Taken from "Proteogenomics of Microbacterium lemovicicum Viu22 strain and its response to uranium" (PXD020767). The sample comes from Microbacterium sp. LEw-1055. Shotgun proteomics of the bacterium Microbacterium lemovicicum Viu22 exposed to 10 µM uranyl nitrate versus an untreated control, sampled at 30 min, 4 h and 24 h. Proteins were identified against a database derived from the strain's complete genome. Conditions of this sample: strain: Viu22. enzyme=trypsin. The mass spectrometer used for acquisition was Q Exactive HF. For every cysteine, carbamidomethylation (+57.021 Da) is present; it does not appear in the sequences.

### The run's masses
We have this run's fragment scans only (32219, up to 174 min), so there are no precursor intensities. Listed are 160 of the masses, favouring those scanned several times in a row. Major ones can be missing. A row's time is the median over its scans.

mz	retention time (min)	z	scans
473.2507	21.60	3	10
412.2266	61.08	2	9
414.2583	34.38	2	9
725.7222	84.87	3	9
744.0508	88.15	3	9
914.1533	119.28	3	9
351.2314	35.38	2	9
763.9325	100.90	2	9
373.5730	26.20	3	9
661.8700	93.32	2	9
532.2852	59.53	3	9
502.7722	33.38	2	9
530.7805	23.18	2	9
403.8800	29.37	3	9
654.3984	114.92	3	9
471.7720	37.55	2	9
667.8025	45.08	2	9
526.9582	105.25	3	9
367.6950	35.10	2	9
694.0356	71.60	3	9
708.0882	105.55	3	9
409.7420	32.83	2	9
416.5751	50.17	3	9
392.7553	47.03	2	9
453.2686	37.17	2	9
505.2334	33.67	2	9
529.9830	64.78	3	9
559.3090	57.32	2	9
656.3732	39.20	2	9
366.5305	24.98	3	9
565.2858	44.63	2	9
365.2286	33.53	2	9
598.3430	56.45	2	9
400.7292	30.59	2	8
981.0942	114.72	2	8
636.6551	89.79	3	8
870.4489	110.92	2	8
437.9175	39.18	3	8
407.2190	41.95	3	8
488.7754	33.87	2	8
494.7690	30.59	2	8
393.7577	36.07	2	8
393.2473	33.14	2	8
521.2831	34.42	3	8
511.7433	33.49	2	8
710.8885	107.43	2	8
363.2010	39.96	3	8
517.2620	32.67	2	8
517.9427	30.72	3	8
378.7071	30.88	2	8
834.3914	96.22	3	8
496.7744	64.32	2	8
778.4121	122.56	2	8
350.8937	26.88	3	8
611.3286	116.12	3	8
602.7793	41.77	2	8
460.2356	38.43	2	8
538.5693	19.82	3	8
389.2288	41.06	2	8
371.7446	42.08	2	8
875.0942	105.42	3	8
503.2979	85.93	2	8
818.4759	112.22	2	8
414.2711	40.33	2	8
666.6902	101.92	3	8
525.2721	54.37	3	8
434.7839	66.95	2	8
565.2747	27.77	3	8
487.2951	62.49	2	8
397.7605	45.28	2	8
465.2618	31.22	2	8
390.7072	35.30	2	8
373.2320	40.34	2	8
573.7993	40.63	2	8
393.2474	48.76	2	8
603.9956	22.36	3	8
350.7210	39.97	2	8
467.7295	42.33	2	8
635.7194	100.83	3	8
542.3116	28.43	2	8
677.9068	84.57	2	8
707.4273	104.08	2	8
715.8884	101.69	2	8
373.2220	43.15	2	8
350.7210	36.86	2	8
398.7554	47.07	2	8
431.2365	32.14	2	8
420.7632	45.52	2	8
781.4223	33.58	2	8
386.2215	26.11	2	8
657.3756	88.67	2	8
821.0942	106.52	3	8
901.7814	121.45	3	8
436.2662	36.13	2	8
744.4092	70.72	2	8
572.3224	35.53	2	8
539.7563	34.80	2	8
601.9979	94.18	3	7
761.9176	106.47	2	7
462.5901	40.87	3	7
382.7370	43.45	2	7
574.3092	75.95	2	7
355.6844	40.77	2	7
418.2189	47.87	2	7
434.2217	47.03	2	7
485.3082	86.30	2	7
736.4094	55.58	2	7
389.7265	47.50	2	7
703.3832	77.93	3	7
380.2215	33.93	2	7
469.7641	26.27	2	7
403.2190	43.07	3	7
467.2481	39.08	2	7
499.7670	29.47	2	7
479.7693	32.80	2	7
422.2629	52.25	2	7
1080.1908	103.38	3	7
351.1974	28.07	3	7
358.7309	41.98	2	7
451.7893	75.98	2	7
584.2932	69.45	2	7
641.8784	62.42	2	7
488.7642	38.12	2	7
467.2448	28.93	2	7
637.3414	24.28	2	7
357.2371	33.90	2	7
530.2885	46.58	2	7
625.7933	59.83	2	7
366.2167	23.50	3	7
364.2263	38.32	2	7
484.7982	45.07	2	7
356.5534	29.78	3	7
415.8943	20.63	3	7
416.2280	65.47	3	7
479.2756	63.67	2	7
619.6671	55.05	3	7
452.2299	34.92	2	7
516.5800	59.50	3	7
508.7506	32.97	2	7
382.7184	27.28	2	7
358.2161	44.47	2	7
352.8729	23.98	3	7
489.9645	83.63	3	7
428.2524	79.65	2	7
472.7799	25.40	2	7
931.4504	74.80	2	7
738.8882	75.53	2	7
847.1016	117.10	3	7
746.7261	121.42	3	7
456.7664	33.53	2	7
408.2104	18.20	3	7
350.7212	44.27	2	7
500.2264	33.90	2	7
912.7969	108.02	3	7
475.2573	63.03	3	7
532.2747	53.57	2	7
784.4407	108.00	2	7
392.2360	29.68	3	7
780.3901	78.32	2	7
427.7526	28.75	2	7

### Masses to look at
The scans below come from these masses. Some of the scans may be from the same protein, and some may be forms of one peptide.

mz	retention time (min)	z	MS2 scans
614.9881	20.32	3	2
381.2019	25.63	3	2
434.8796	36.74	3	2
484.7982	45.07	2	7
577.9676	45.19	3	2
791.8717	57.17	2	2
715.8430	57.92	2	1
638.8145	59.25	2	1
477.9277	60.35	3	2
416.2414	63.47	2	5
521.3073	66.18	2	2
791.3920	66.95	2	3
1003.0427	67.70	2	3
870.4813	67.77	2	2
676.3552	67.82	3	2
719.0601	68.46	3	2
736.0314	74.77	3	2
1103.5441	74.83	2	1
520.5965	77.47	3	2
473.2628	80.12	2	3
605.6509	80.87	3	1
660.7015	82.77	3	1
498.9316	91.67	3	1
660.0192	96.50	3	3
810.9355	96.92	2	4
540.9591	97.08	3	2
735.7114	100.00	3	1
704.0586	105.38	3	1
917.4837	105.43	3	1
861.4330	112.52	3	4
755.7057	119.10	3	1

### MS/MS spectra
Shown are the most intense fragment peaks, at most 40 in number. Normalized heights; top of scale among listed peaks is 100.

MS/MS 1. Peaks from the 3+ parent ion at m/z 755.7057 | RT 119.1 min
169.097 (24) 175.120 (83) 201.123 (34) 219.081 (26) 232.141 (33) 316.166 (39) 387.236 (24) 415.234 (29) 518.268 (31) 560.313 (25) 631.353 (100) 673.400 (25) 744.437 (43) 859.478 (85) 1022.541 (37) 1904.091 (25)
Peak annotations:
b2	169.097
y1	175.120
int SM	219.081
b3	316.166
b4	415.234
y4	518.268
y5	631.353
y6	744.437
Proposed peptides:
- APFVPPGEMVSMYDLLQTNR, highly likely

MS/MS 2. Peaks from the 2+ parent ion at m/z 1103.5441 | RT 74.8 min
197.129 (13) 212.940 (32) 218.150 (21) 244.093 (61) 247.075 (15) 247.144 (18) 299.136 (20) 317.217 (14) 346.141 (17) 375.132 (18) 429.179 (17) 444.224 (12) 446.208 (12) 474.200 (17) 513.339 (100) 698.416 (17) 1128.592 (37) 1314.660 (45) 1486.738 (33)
Peak annotations:
int PV	197.129
y2	218.150
b3	244.093
int DM	247.075
int VF	247.144
y3	317.217
int DMV	346.141
b4	375.132
a5	446.208
b5	474.200
y5	513.339
y8	698.416
y14	1128.592
y16	1314.660
y18	1486.738
Proposed peptides:
- GADMVFVTAGEGGGTGTGGAPVVAK, highly likely
From: Cell division protein FtsZ (ftsZ, A0A147F7M2, Microbacterium testaceum)

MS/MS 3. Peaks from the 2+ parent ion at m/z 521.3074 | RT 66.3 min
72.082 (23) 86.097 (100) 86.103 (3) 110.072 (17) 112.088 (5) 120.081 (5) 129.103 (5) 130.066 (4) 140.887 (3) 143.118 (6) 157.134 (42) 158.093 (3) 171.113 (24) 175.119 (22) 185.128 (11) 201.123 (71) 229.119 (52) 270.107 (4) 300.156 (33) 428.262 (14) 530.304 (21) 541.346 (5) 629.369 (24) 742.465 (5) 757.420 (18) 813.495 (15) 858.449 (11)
Peak annotations:
imm V	72.082
imm L/I	86.097
imm R-NH3	112.088
int GL-CO	143.118
int IA-CO	157.134
y1-NH3	158.093
int GL	171.113
y1	175.119
int IA	185.128
a2	201.123
b2	229.119
b3	300.156
y5	530.304
y6	629.369
y7	742.465
y8	813.495
Proposed peptides:
- DIAIVGQGLR, almost certain

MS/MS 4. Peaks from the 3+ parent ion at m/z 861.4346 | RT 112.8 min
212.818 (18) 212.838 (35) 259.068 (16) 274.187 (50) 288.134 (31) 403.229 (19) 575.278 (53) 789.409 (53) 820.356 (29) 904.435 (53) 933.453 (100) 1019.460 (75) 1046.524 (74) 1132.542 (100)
Peak annotations:
y2	274.187
y3	403.229
y5	575.278
y7	789.409
b8	820.356
y8	904.435
y9	1019.460
b10	1046.524
y10	1132.542
Proposed peptides:
- EAAHPEANIIFGTVIDDTLGDEVR, highly likely
From: Cell division protein FtsZ (ftsZ, A0A147F7M2, Microbacterium testaceum)

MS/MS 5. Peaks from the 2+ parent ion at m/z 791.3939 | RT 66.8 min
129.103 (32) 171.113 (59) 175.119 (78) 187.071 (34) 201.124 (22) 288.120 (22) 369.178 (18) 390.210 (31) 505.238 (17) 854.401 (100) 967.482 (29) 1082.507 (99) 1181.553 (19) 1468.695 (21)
Peak annotations:
b2	171.113
y1	175.119
int GE	187.071
int TV	201.124
int GET	288.120
y3	390.210
y4	505.238
y7	854.401
y8	967.482
y9	1082.507
y13	1468.695
Proposed peptides:
- IGETVDISYVDQSR, almost certain

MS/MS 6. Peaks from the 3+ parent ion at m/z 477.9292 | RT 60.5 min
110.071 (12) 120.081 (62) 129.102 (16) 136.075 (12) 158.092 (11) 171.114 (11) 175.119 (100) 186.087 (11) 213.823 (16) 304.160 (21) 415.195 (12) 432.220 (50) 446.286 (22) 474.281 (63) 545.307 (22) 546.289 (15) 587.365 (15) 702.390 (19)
Peak annotations:
imm F	120.081
y1-NH3	158.092
int LG	171.114
y1	175.119
int GQ	186.087
y2	304.160
y3-NH3	415.195
y3	432.220
a4	446.286
b4	474.281
y4	545.307
b5	587.365
b6	702.390
Proposed peptides:
- RLGFLDGQIQER, almost certain

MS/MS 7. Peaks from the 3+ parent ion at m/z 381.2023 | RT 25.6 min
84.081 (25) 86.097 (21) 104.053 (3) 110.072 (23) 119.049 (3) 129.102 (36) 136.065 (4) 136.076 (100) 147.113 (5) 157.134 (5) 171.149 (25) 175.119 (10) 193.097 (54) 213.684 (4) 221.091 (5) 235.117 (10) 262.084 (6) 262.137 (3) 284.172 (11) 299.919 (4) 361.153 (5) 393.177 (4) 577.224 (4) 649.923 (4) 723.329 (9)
Peak annotations: nothing assigned
Proposed peptides: unknown

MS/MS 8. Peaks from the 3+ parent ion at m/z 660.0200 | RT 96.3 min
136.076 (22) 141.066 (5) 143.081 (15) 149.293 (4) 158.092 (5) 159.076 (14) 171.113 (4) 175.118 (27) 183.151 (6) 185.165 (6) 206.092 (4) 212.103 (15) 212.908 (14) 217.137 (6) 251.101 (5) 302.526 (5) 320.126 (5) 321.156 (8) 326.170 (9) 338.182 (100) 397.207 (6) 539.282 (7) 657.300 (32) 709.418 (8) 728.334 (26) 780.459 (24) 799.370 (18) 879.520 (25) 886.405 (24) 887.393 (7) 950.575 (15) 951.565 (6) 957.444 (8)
Peak annotations:
imm Y	136.076
int AS-H2O	141.066
int AA	143.081
y1-NH3	158.092
int AS	159.076
int AV	171.113
y1	175.118
int GFD	320.126
y2-NH3	321.156
int PLD	326.170
y2	338.182
int PLDA	397.207
int PLDAAA	539.282
y5	657.300
b7	709.418
y6	728.334
b8	780.459
y7	799.370
b9	879.520
y8	886.405
b10	950.575
y9	957.444
Proposed peptides:
- KLPLDAAAVAAASAAGFDYR, almost certain

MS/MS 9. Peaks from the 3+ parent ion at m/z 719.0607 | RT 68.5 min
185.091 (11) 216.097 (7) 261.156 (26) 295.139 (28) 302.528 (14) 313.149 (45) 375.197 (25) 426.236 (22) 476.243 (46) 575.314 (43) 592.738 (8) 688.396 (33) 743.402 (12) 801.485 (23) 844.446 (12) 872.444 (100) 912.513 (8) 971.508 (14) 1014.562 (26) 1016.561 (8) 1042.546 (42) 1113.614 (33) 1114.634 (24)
Peak annotations:
int PS	185.091
int SQ	216.097
y3	261.156
int PSQ-H2O	295.139
int PSQ	313.149
y4	375.197
int PSQI	426.236
y5	476.243
y6	575.314
y7	688.396
b7	743.402
y8	801.485
a8	844.446
b8	872.444
y9-NH3	912.513
b9	971.508
y10	1016.561
b10	1042.546
y11	1113.614
Proposed peptides:
- TLRDSGLEVAPSQIIVTNGGK, almost certain

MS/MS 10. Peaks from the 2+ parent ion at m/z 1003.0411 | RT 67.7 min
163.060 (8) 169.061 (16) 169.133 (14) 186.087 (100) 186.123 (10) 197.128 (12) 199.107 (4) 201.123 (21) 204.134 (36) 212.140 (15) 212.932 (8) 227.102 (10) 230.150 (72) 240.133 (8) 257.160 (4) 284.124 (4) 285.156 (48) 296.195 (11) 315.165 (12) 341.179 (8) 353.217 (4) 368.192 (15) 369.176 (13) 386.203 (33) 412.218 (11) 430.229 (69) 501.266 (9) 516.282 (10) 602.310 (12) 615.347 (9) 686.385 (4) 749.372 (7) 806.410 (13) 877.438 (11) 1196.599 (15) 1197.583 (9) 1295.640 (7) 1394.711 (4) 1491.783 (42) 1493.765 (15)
Peak annotations:
b2-NH3	169.061
int PV-CO	169.133
b2	186.087
y2-H2O	186.123
int PV	197.128
int PE-CO	199.107
int VT	201.123
y2	204.134
int TK-H2O	212.140
int PE	227.102
int TK	230.150
a3	257.160
int PEG	284.124
b3	285.156
int PVV	296.195
y3-H2O	315.165
int PVVG	353.217
b4-H2O	368.192
b4-NH3	369.176
b4	386.203
y4-H2O	412.218
y4	430.229
y5	501.266
int PVVGY	516.282
y6	602.310
int PVVGYV	615.347
y7	749.372
y8	806.410
y9	877.438
y12	1196.599
y15	1491.783
Proposed peptides:
- ANVTKPVVGYVAGFTAPEGK, almost certain
From: Succinate--CoA ligase [ADP-forming] subunit alpha (sucD, A0A4Y3QIE1, Microbacterium testaceum)

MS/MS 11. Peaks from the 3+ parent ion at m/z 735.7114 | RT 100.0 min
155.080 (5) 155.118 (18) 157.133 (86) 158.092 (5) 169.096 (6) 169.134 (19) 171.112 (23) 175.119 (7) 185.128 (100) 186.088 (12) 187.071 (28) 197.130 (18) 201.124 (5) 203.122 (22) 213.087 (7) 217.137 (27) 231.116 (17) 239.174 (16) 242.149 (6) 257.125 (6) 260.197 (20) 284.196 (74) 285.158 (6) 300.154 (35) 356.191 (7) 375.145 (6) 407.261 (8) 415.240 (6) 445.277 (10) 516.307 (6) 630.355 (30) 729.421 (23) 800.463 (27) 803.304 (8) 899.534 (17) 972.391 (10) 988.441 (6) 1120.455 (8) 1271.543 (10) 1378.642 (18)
Peak annotations:
a2	157.133
int IG	171.112
b2	185.128
int GE	187.071
int VM-CO	203.122
int VM	231.116
y2	260.197
b3	284.196
int IGE	300.154
y3	407.261
b4	415.240
y13	1378.642
Proposed peptides:
- AIVMIGEIGGDAEERAADFIK, highly likely
From: Succinate--CoA ligase [ADP-forming] subunit alpha (sucD, A0A4Y3QIE1, Microbacterium testaceum)
Another precursor seems to contribute: SGETEDTTIADLAVAVNAGQIK (3+, m/z 735.04): y4 445.277, y6 630.355, y7 729.421, y8 800.463, y9 899.534, b11 1120.455

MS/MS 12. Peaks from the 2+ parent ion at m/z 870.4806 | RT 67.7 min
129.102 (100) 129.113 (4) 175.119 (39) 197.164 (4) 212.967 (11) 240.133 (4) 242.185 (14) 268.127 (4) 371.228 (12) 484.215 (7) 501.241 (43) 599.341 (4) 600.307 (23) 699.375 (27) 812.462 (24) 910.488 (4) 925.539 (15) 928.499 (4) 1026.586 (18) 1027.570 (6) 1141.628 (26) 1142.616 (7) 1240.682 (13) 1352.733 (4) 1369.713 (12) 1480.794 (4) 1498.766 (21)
Peak annotations:
imm R	129.113
y1	175.119
b2	242.185
b3	371.228
y4-NH3	484.215
y4	501.241
b5	599.341
y5	600.307
y6	699.375
y7	812.462
b8-H2O	910.488
y8	925.539
b8	928.499
y9	1026.586
y10	1141.628
y11	1240.682
y12	1369.713
y13	1498.766
Proposed peptides:
- LKEEVDTLIVVPNDR, almost certain
From: Cell division protein FtsZ (ftsZ, A0A147F7M2, Microbacterium testaceum)

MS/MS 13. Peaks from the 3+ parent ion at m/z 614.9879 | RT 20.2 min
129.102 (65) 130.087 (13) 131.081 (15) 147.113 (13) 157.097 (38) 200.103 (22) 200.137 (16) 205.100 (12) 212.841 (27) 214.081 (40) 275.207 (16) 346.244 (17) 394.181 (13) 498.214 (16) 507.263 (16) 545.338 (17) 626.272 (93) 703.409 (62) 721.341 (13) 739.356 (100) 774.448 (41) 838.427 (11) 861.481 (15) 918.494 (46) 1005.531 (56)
Peak annotations:
y1-H2O	129.102
y1-NH3	130.087
y1	147.113
int AQ	200.103
int AK	200.137
a2	205.100
y2	275.207
y3	346.244
b5	498.214
y5	545.338
b7	626.272
y7	703.409
b8-H2O	721.341
b8	739.356
y8	774.448
b9	838.427
y9	861.481
y10	918.494
y11	1005.531
Proposed peptides:
- TMGHAGAIVSGSAGTAQAKK, almost certain
From: Succinate--CoA ligase [ADP-forming] subunit alpha (sucD, A0A4Y3QIE1, Microbacterium testaceum)

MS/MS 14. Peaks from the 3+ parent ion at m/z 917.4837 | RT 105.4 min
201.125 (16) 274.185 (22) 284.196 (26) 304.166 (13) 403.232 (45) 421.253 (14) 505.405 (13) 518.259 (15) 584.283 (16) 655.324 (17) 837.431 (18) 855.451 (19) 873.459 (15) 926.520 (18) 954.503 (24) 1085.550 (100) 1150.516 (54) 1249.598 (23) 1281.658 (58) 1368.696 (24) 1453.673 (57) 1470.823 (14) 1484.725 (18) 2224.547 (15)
Peak annotations:
int LS	201.125
y2	274.185
y3	403.232
y4	518.259
b6	584.283
b7	655.324
b9-H2O	837.431
b9	855.451
y7	873.459
b10	954.503
y9	1085.550
y11	1281.658
y12	1368.696
Proposed peptides:
- RNAGGQALSVLTVDSPVPDELLDEVR, highly likely

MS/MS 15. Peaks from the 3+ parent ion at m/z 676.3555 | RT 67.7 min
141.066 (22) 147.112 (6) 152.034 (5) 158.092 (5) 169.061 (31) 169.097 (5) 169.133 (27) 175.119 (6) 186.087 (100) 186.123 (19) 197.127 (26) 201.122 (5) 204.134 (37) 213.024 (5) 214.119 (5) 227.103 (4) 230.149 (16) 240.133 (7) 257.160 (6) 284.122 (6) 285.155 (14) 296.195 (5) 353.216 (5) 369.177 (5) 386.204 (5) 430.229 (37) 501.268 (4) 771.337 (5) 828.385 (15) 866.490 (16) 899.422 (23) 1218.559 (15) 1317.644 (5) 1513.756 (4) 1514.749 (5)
Peak annotations: nothing assigned
Proposed peptides: unknown

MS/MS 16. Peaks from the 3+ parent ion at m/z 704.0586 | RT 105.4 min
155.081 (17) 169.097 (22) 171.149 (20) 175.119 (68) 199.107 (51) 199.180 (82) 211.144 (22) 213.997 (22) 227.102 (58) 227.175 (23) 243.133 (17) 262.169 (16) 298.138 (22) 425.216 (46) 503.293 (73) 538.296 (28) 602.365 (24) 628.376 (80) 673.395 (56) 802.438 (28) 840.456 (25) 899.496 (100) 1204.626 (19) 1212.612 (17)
Peak annotations:
y1	175.119
int PEA	298.138
int PAGAQ	425.216
y5	503.293
int PAGAQL	538.296
y6	602.365
y7	673.395
y8	802.438
y9	899.496
y12	1204.626
Proposed peptides:
- AALPAGAQLLGFTPEAVGTAVR, highly likely

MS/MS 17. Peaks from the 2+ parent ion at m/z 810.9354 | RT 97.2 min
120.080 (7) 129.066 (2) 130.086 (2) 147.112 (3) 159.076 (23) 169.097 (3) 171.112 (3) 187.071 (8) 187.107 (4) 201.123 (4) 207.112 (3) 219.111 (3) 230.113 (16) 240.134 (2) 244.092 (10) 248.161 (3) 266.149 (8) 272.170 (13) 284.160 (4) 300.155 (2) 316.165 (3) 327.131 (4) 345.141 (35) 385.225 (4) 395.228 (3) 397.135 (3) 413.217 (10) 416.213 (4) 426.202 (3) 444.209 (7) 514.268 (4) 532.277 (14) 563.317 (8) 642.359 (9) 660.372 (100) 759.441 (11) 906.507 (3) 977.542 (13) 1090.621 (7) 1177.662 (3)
Peak annotations:
imm F	120.080
int GA	129.066
y1-NH3	130.086
y1	147.112
b2	159.076
int PA	169.097
int AD	187.071
int VS	187.107
int SI	201.123
int AF	219.111
b3	230.113
int GAD	244.092
y2	248.161
int PPA	266.149
int PAF	316.165
b4-H2O	327.131
b4	345.141
y3	395.228
int PPAF	413.217
a5	416.213
b5-H2O	426.202
b5	444.209
int PPAFT	514.268
y5	563.317
y6-H2O	642.359
y6	660.372
y7	759.441
y8	906.507
y9	977.542
y10	1090.621
y11	1177.662
Proposed peptides:
- TGADVSIAFVPPAFTK, almost certain
From: Succinate--CoA ligase [ADP-forming] subunit alpha (sucD, A0A4Y3QIE1, Microbacterium testaceum)

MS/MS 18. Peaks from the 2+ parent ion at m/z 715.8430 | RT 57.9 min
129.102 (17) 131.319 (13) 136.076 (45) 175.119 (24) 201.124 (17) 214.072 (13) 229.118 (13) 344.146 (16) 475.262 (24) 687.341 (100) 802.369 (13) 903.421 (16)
Peak annotations:
y1	175.119
int DL-CO	201.124
int DL	229.118
int DLD	344.146
y5	475.262
y7	687.341
y8	802.369
y9	903.421
Proposed peptides:
- ADLDLTDPDAAASR, highly likely

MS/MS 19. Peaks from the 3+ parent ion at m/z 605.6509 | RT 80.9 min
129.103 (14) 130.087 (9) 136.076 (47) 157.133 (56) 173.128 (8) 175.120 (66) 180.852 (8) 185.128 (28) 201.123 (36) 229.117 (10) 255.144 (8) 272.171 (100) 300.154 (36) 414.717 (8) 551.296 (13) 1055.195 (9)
Peak annotations:
a2	157.133
y1	175.120
b2	185.128
int LD-CO	201.123
int LD	229.117
y2-NH3	255.144
y2	272.171
b3	300.154
y7++	414.717
Proposed peptides:
- ALDILFQADVRGDEPR, highly likely

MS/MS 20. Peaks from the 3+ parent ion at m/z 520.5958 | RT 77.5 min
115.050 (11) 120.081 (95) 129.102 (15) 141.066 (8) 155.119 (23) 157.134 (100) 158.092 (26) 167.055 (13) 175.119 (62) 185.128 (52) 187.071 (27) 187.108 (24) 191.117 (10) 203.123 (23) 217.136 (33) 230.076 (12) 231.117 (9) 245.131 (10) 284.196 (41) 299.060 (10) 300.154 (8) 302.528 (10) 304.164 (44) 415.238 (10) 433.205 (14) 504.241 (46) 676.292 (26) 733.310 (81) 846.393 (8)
Compared with scan 11, the neutral mass is about 645.35 Da lighter. Shared peaks include that scan's b2, b3 and b4. Moved by the same mass: scan 11's y13 to 733.310 (y7 here).
Peak annotations:
int GG	115.050
a2	157.134
y1-NH3	158.092
y1	175.119
b2	185.128
int GE	187.071
int VM-CO	203.123
int MI-CO	217.136
int GGD	230.076
int VM	231.117
int MI	245.131
b3	284.196
int IGE	300.154
y2	304.164
b4	415.238
y3	433.205
y4	504.241
y6	676.292
y7	733.310
y8	846.393
Proposed peptides:
- AIVMIGEIGGDAEER, almost certain
From: Succinate--CoA ligase [ADP-forming] subunit alpha (sucD, A0A4Y3QIE1, Microbacterium testaceum)

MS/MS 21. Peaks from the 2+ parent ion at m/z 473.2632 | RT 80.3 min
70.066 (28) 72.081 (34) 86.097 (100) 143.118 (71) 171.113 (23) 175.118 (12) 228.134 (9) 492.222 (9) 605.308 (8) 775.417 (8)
Peak annotations:
imm L/I	86.097
a2	143.118
b2	171.113
y1	175.118
b3	228.134
y4	492.222
y5	605.308
y7	775.417
Proposed peptides:
- GLGLLDMAR, almost certain

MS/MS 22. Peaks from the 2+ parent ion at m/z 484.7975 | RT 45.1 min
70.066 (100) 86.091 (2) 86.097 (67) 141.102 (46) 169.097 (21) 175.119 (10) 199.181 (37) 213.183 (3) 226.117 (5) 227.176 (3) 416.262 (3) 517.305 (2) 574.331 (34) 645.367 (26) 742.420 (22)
Peak annotations:
imm P	70.066
imm L/I	86.097
int PA-CO	141.102
int PA	169.097
y1	175.119
a2	199.181
int PAG	226.117
b2	227.176
y4	416.262
y5	517.305
y6	574.331
y7	645.367
y8	742.420
Proposed peptides:
- LIPAGTGLAR, almost certain

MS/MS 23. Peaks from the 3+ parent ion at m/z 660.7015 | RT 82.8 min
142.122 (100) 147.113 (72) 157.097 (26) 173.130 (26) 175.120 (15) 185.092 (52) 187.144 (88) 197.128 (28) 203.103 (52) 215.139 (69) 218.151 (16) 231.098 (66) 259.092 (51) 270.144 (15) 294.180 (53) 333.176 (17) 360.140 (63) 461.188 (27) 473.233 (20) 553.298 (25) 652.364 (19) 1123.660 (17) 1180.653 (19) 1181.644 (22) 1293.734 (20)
Peak annotations:
y1	147.113
int VG	157.097
int TT-H2O	185.092
a2	187.144
b2-H2O	197.128
int TT	203.103
b2	215.139
int TE	231.098
int EE	259.092
y2	294.180
int TEE	360.140
int TTEE	461.188
y5	553.298
y6	652.364
y11	1180.653
y12	1293.734
Proposed peptides:
- ITTEEILGTKEIVGTTFK, highly likely

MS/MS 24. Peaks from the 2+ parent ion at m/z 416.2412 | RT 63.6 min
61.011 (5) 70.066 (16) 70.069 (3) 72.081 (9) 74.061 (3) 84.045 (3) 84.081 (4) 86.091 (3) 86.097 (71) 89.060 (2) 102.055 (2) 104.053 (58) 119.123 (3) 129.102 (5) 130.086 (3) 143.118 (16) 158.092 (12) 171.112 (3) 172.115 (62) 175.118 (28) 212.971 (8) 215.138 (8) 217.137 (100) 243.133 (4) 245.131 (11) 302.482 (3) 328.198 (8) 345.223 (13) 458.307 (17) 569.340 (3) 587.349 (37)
Peak annotations:
imm E-H2O	84.045
imm L/I	86.097
imm E	102.055
imm M	104.053
int LG-CO	143.118
y1-NH3	158.092
int LG	171.112
y1	175.118
int IE-CO	215.138
a2	217.137
int IE	243.133
b2	245.131
y3-NH3	328.198
y3	345.223
y4	458.307
y5-H2O	569.340
y5	587.349
Proposed peptides:
- MIELGLR, almost certain
From: Cell division protein FtsZ (ftsZ, A0A147F7M2, Microbacterium testaceum)

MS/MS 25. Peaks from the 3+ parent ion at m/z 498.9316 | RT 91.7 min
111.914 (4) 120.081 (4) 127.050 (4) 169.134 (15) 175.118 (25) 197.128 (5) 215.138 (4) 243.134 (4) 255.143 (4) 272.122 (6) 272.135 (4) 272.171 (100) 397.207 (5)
Peak annotations:
int PV-CO	169.134
y1	175.118
int PV	197.128
a2	215.138
b2	243.134
y2-NH3	255.143
int AEA	272.122
y2	272.171
int EPVA	397.207
Proposed peptides:
- IEPVAEALGDLDPR, about even
From: a variant or close relative of Lipoprotein (MTE01_05840, A0A4Y3QIA0, Microbacterium testaceum), if the peptide is right

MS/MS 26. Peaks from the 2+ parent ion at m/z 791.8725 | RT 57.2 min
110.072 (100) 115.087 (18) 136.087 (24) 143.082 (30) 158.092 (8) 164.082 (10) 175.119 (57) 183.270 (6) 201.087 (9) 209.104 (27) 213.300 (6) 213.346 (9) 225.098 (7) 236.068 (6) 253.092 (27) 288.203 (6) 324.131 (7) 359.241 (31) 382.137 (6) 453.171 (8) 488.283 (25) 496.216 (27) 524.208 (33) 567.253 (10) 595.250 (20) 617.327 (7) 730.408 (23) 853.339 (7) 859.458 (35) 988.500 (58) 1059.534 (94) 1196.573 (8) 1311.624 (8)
Peak annotations:
imm H	110.072
a2	115.087
b2	143.082
y1-NH3	158.092
y1	175.119
int AE	201.087
int HA	209.104
int DH-CO	225.098
int DH	253.092
y2	288.203
int DHA	324.131
y3	359.241
int EDH	382.137
int AEDH	453.171
y4	488.283
a5	496.216
b5	524.208
a6	567.253
b6	595.250
y5	617.327
y6	730.408
b8	853.339
y7	859.458
y8	988.500
y9	1059.534
y11	1311.624
Proposed peptides:
- AAEDHAEEIEEALR, almost certain
From: Cell division protein FtsZ (ftsZ, A0A147F7M2, Microbacterium testaceum)

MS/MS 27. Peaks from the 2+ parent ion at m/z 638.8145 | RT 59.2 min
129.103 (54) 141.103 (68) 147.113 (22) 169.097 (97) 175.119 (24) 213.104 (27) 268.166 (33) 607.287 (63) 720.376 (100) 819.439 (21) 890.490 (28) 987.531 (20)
Peak annotations:
int PA-CO	141.103
int PA	169.097
y1	175.119
int PAV	268.166
y5	607.287
y6	720.376
y7	819.439
y9	987.531
Proposed peptides:
- SSDPAVLTEMAR, almost certain

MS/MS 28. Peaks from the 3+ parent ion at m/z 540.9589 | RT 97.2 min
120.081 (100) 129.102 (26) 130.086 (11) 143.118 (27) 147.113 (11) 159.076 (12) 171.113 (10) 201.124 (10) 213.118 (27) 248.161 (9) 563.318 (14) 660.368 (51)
The same neutral mass as scan 17, at another charge and at about the same time. The peaks in common include that scan's b2, y1, y2, y5 and y6.
Peak annotations:
imm F	120.081
y1-H2O	129.102
y1-NH3	130.086
y1	147.113
b2	159.076
int SI	201.124
y2	248.161
y5	563.318
y6	660.368
Proposed peptides:
- TGADVSIAFVPPAFTK, highly likely
From: Succinate--CoA ligase [ADP-forming] subunit alpha (sucD, A0A4Y3QIE1, Microbacterium testaceum)

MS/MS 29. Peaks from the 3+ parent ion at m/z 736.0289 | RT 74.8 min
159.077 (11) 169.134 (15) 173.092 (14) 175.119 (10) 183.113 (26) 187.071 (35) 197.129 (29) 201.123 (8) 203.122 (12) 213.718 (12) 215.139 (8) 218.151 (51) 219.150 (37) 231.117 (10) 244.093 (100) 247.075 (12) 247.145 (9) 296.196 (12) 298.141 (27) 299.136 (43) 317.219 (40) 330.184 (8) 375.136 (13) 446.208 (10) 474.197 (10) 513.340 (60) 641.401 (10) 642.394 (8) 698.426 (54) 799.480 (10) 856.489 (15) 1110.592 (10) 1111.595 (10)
Same neutral mass as scan 2, in a different charge state and at about the same time. The peaks in common include that scan's b3, b4, b5, y2, y3, y5 and y8.
Peak annotations:
int GT	159.077
int PV-CO	169.134
int TA	173.092
int AD	187.071
int PV	197.129
y2-NH3	201.123
int MV-CO	203.122
y2	218.151
int VF-CO	219.150
int MV	231.117
b3	244.093
int DM	247.075
int VF	247.145
int PVV	296.196
y3	317.219
b4	375.136
a5	446.208
b5	474.197
y5	513.340
y7	641.401
y8	698.426
y9	799.480
y10	856.489
y14-H2O	1110.592
y14-H2O isotope	1111.595
Proposed peptides:
- GADMVFVTAGEGGGTGTGGAPVVAK, highly likely
From: Cell division protein FtsZ (ftsZ, A0A147F7M2, Microbacterium testaceum)

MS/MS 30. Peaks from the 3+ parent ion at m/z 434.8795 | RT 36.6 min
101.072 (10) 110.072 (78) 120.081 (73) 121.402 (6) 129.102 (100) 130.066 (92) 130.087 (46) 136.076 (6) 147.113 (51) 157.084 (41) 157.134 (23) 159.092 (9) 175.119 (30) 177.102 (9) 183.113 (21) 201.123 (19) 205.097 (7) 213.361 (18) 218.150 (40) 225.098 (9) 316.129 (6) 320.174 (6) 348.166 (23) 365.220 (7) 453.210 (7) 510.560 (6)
Peak annotations:
imm Q	101.072
imm H	110.072
imm F	120.081
y1-H2O	129.102
y1-NH3	130.087
y1	147.113
imm W	159.092
int GF-CO	177.102
y3++	183.113
a2	201.123
int GF	205.097
y2	218.150
int HS	225.098
b3-H2O	348.166
y3	365.220
b4	453.210
Proposed peptides:
- EVHSWNQGFAK, highly likely

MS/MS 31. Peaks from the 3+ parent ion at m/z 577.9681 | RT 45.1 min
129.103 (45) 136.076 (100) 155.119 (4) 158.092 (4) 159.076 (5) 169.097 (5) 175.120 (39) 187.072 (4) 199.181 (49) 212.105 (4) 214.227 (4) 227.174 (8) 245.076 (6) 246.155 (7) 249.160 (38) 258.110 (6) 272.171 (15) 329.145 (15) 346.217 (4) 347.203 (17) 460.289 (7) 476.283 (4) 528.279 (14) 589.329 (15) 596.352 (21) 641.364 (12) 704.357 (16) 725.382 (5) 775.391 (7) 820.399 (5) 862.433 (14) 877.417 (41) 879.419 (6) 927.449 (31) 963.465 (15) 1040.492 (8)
Peak annotations:
y1-NH3	158.092
y1	175.120
y2	246.155
int DAA	258.110
int DAAA	329.145
y3	347.203
y4	460.289
b6	528.279
y5	589.329
b7	641.364
y6	704.357
y7	775.391
y8	862.433
y9	963.465
Proposed peptides:
- AKDAAAIQTSADELTAR, almost certain

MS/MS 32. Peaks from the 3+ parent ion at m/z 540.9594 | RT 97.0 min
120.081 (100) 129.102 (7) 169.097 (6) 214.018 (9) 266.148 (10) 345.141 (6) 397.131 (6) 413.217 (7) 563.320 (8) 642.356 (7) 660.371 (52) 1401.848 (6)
The same neutral mass as scan 17, in a different charge state and at about the same time. The peaks in common include that scan's b4, y5 and y6.
Peak annotations:
imm F	120.081
y1-H2O	129.102
int PA	169.097
int PPA	266.148
b4	345.141
int PPAF	413.217
y5	563.320
y6-H2O	642.356
y6	660.371
Proposed peptides:
- TGADVSIAFVPPAFTK, about even
From: Succinate--CoA ligase [ADP-forming] subunit alpha (sucD, A0A4Y3QIE1, Microbacterium testaceum), if the peptide is right

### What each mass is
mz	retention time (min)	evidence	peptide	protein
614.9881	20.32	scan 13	TMGHAGAIVSGSAGTAQAKK	sucD
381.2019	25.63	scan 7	unlabelled	-
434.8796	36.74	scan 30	EVHSWNQGFAK	-
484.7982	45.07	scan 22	LIPAGTGLAR	-
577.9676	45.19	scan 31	AKDAAAIQTSADELTAR	-
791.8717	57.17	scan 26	AAEDHAEEIEEALR	ftsZ
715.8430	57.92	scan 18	ADLDLTDPDAAASR	-
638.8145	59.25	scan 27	SSDPAVLTEMAR	-
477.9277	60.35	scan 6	RLGFLDGQIQER	-
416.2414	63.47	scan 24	MIELGLR	ftsZ
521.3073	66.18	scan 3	DIAIVGQGLR	-
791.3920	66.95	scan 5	IGETVDISYVDQSR	-
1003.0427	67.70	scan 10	ANVTKPVVGYVAGFTAPEGK	sucD
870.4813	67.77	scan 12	LKEEVDTLIVVPNDR	ftsZ
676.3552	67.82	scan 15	unlabelled	-
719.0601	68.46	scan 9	TLRDSGLEVAPSQIIVTNGGK	-
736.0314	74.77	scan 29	GADMVFVTAGEGGGTGTGGAPVVAK	ftsZ
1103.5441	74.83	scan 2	GADMVFVTAGEGGGTGTGGAPVVAK	ftsZ
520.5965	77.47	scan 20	AIVMIGEIGGDAEER	sucD
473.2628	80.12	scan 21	GLGLLDMAR	-
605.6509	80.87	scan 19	ALDILFQADVRGDEPR	-
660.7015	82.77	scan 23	ITTEEILGTKEIVGTTFK	-
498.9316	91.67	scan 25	IEPVAEALGDLDPR (uncertain)	a variant or close relative of Lipoprotein (A0A4Y3QIA0), if the peptide is right
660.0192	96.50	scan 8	KLPLDAAAVAAASAAGFDYR	-
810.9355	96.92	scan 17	TGADVSIAFVPPAFTK	sucD
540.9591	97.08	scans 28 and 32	TGADVSIAFVPPAFTK	sucD
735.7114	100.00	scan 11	AIVMIGEIGGDAEERAADFIK	sucD
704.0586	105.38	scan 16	AALPAGAQLLGFTPEAVGTAVR	-
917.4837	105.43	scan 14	RNAGGQALSVLTVDSPVPDELLDEVR	-
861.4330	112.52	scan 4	EAAHPEANIIFGTVIDDTLGDEVR	ftsZ
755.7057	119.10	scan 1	APFVPPGEMVSMYDLLQTNR	-

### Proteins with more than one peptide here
- Scans 2, 4, 12, 24, 26 and 29: 5 peptides of Cell division protein FtsZ (ftsZ, A0A147F7M2, Microbacterium testaceum). These scans cover residues 27-33, 78-116, 151-165 and 281-304 of its 395 residues.
- Scans 10, 11, 13, 17, 20 and 28: 5 peptides of Succinate--CoA ligase [ADP-forming] subunit alpha (sucD, A0A4Y3QIE1, Microbacterium testaceum). These scans cover residues 73-88 and 212-272 of its 300 residues. Scan 32 may belong here too.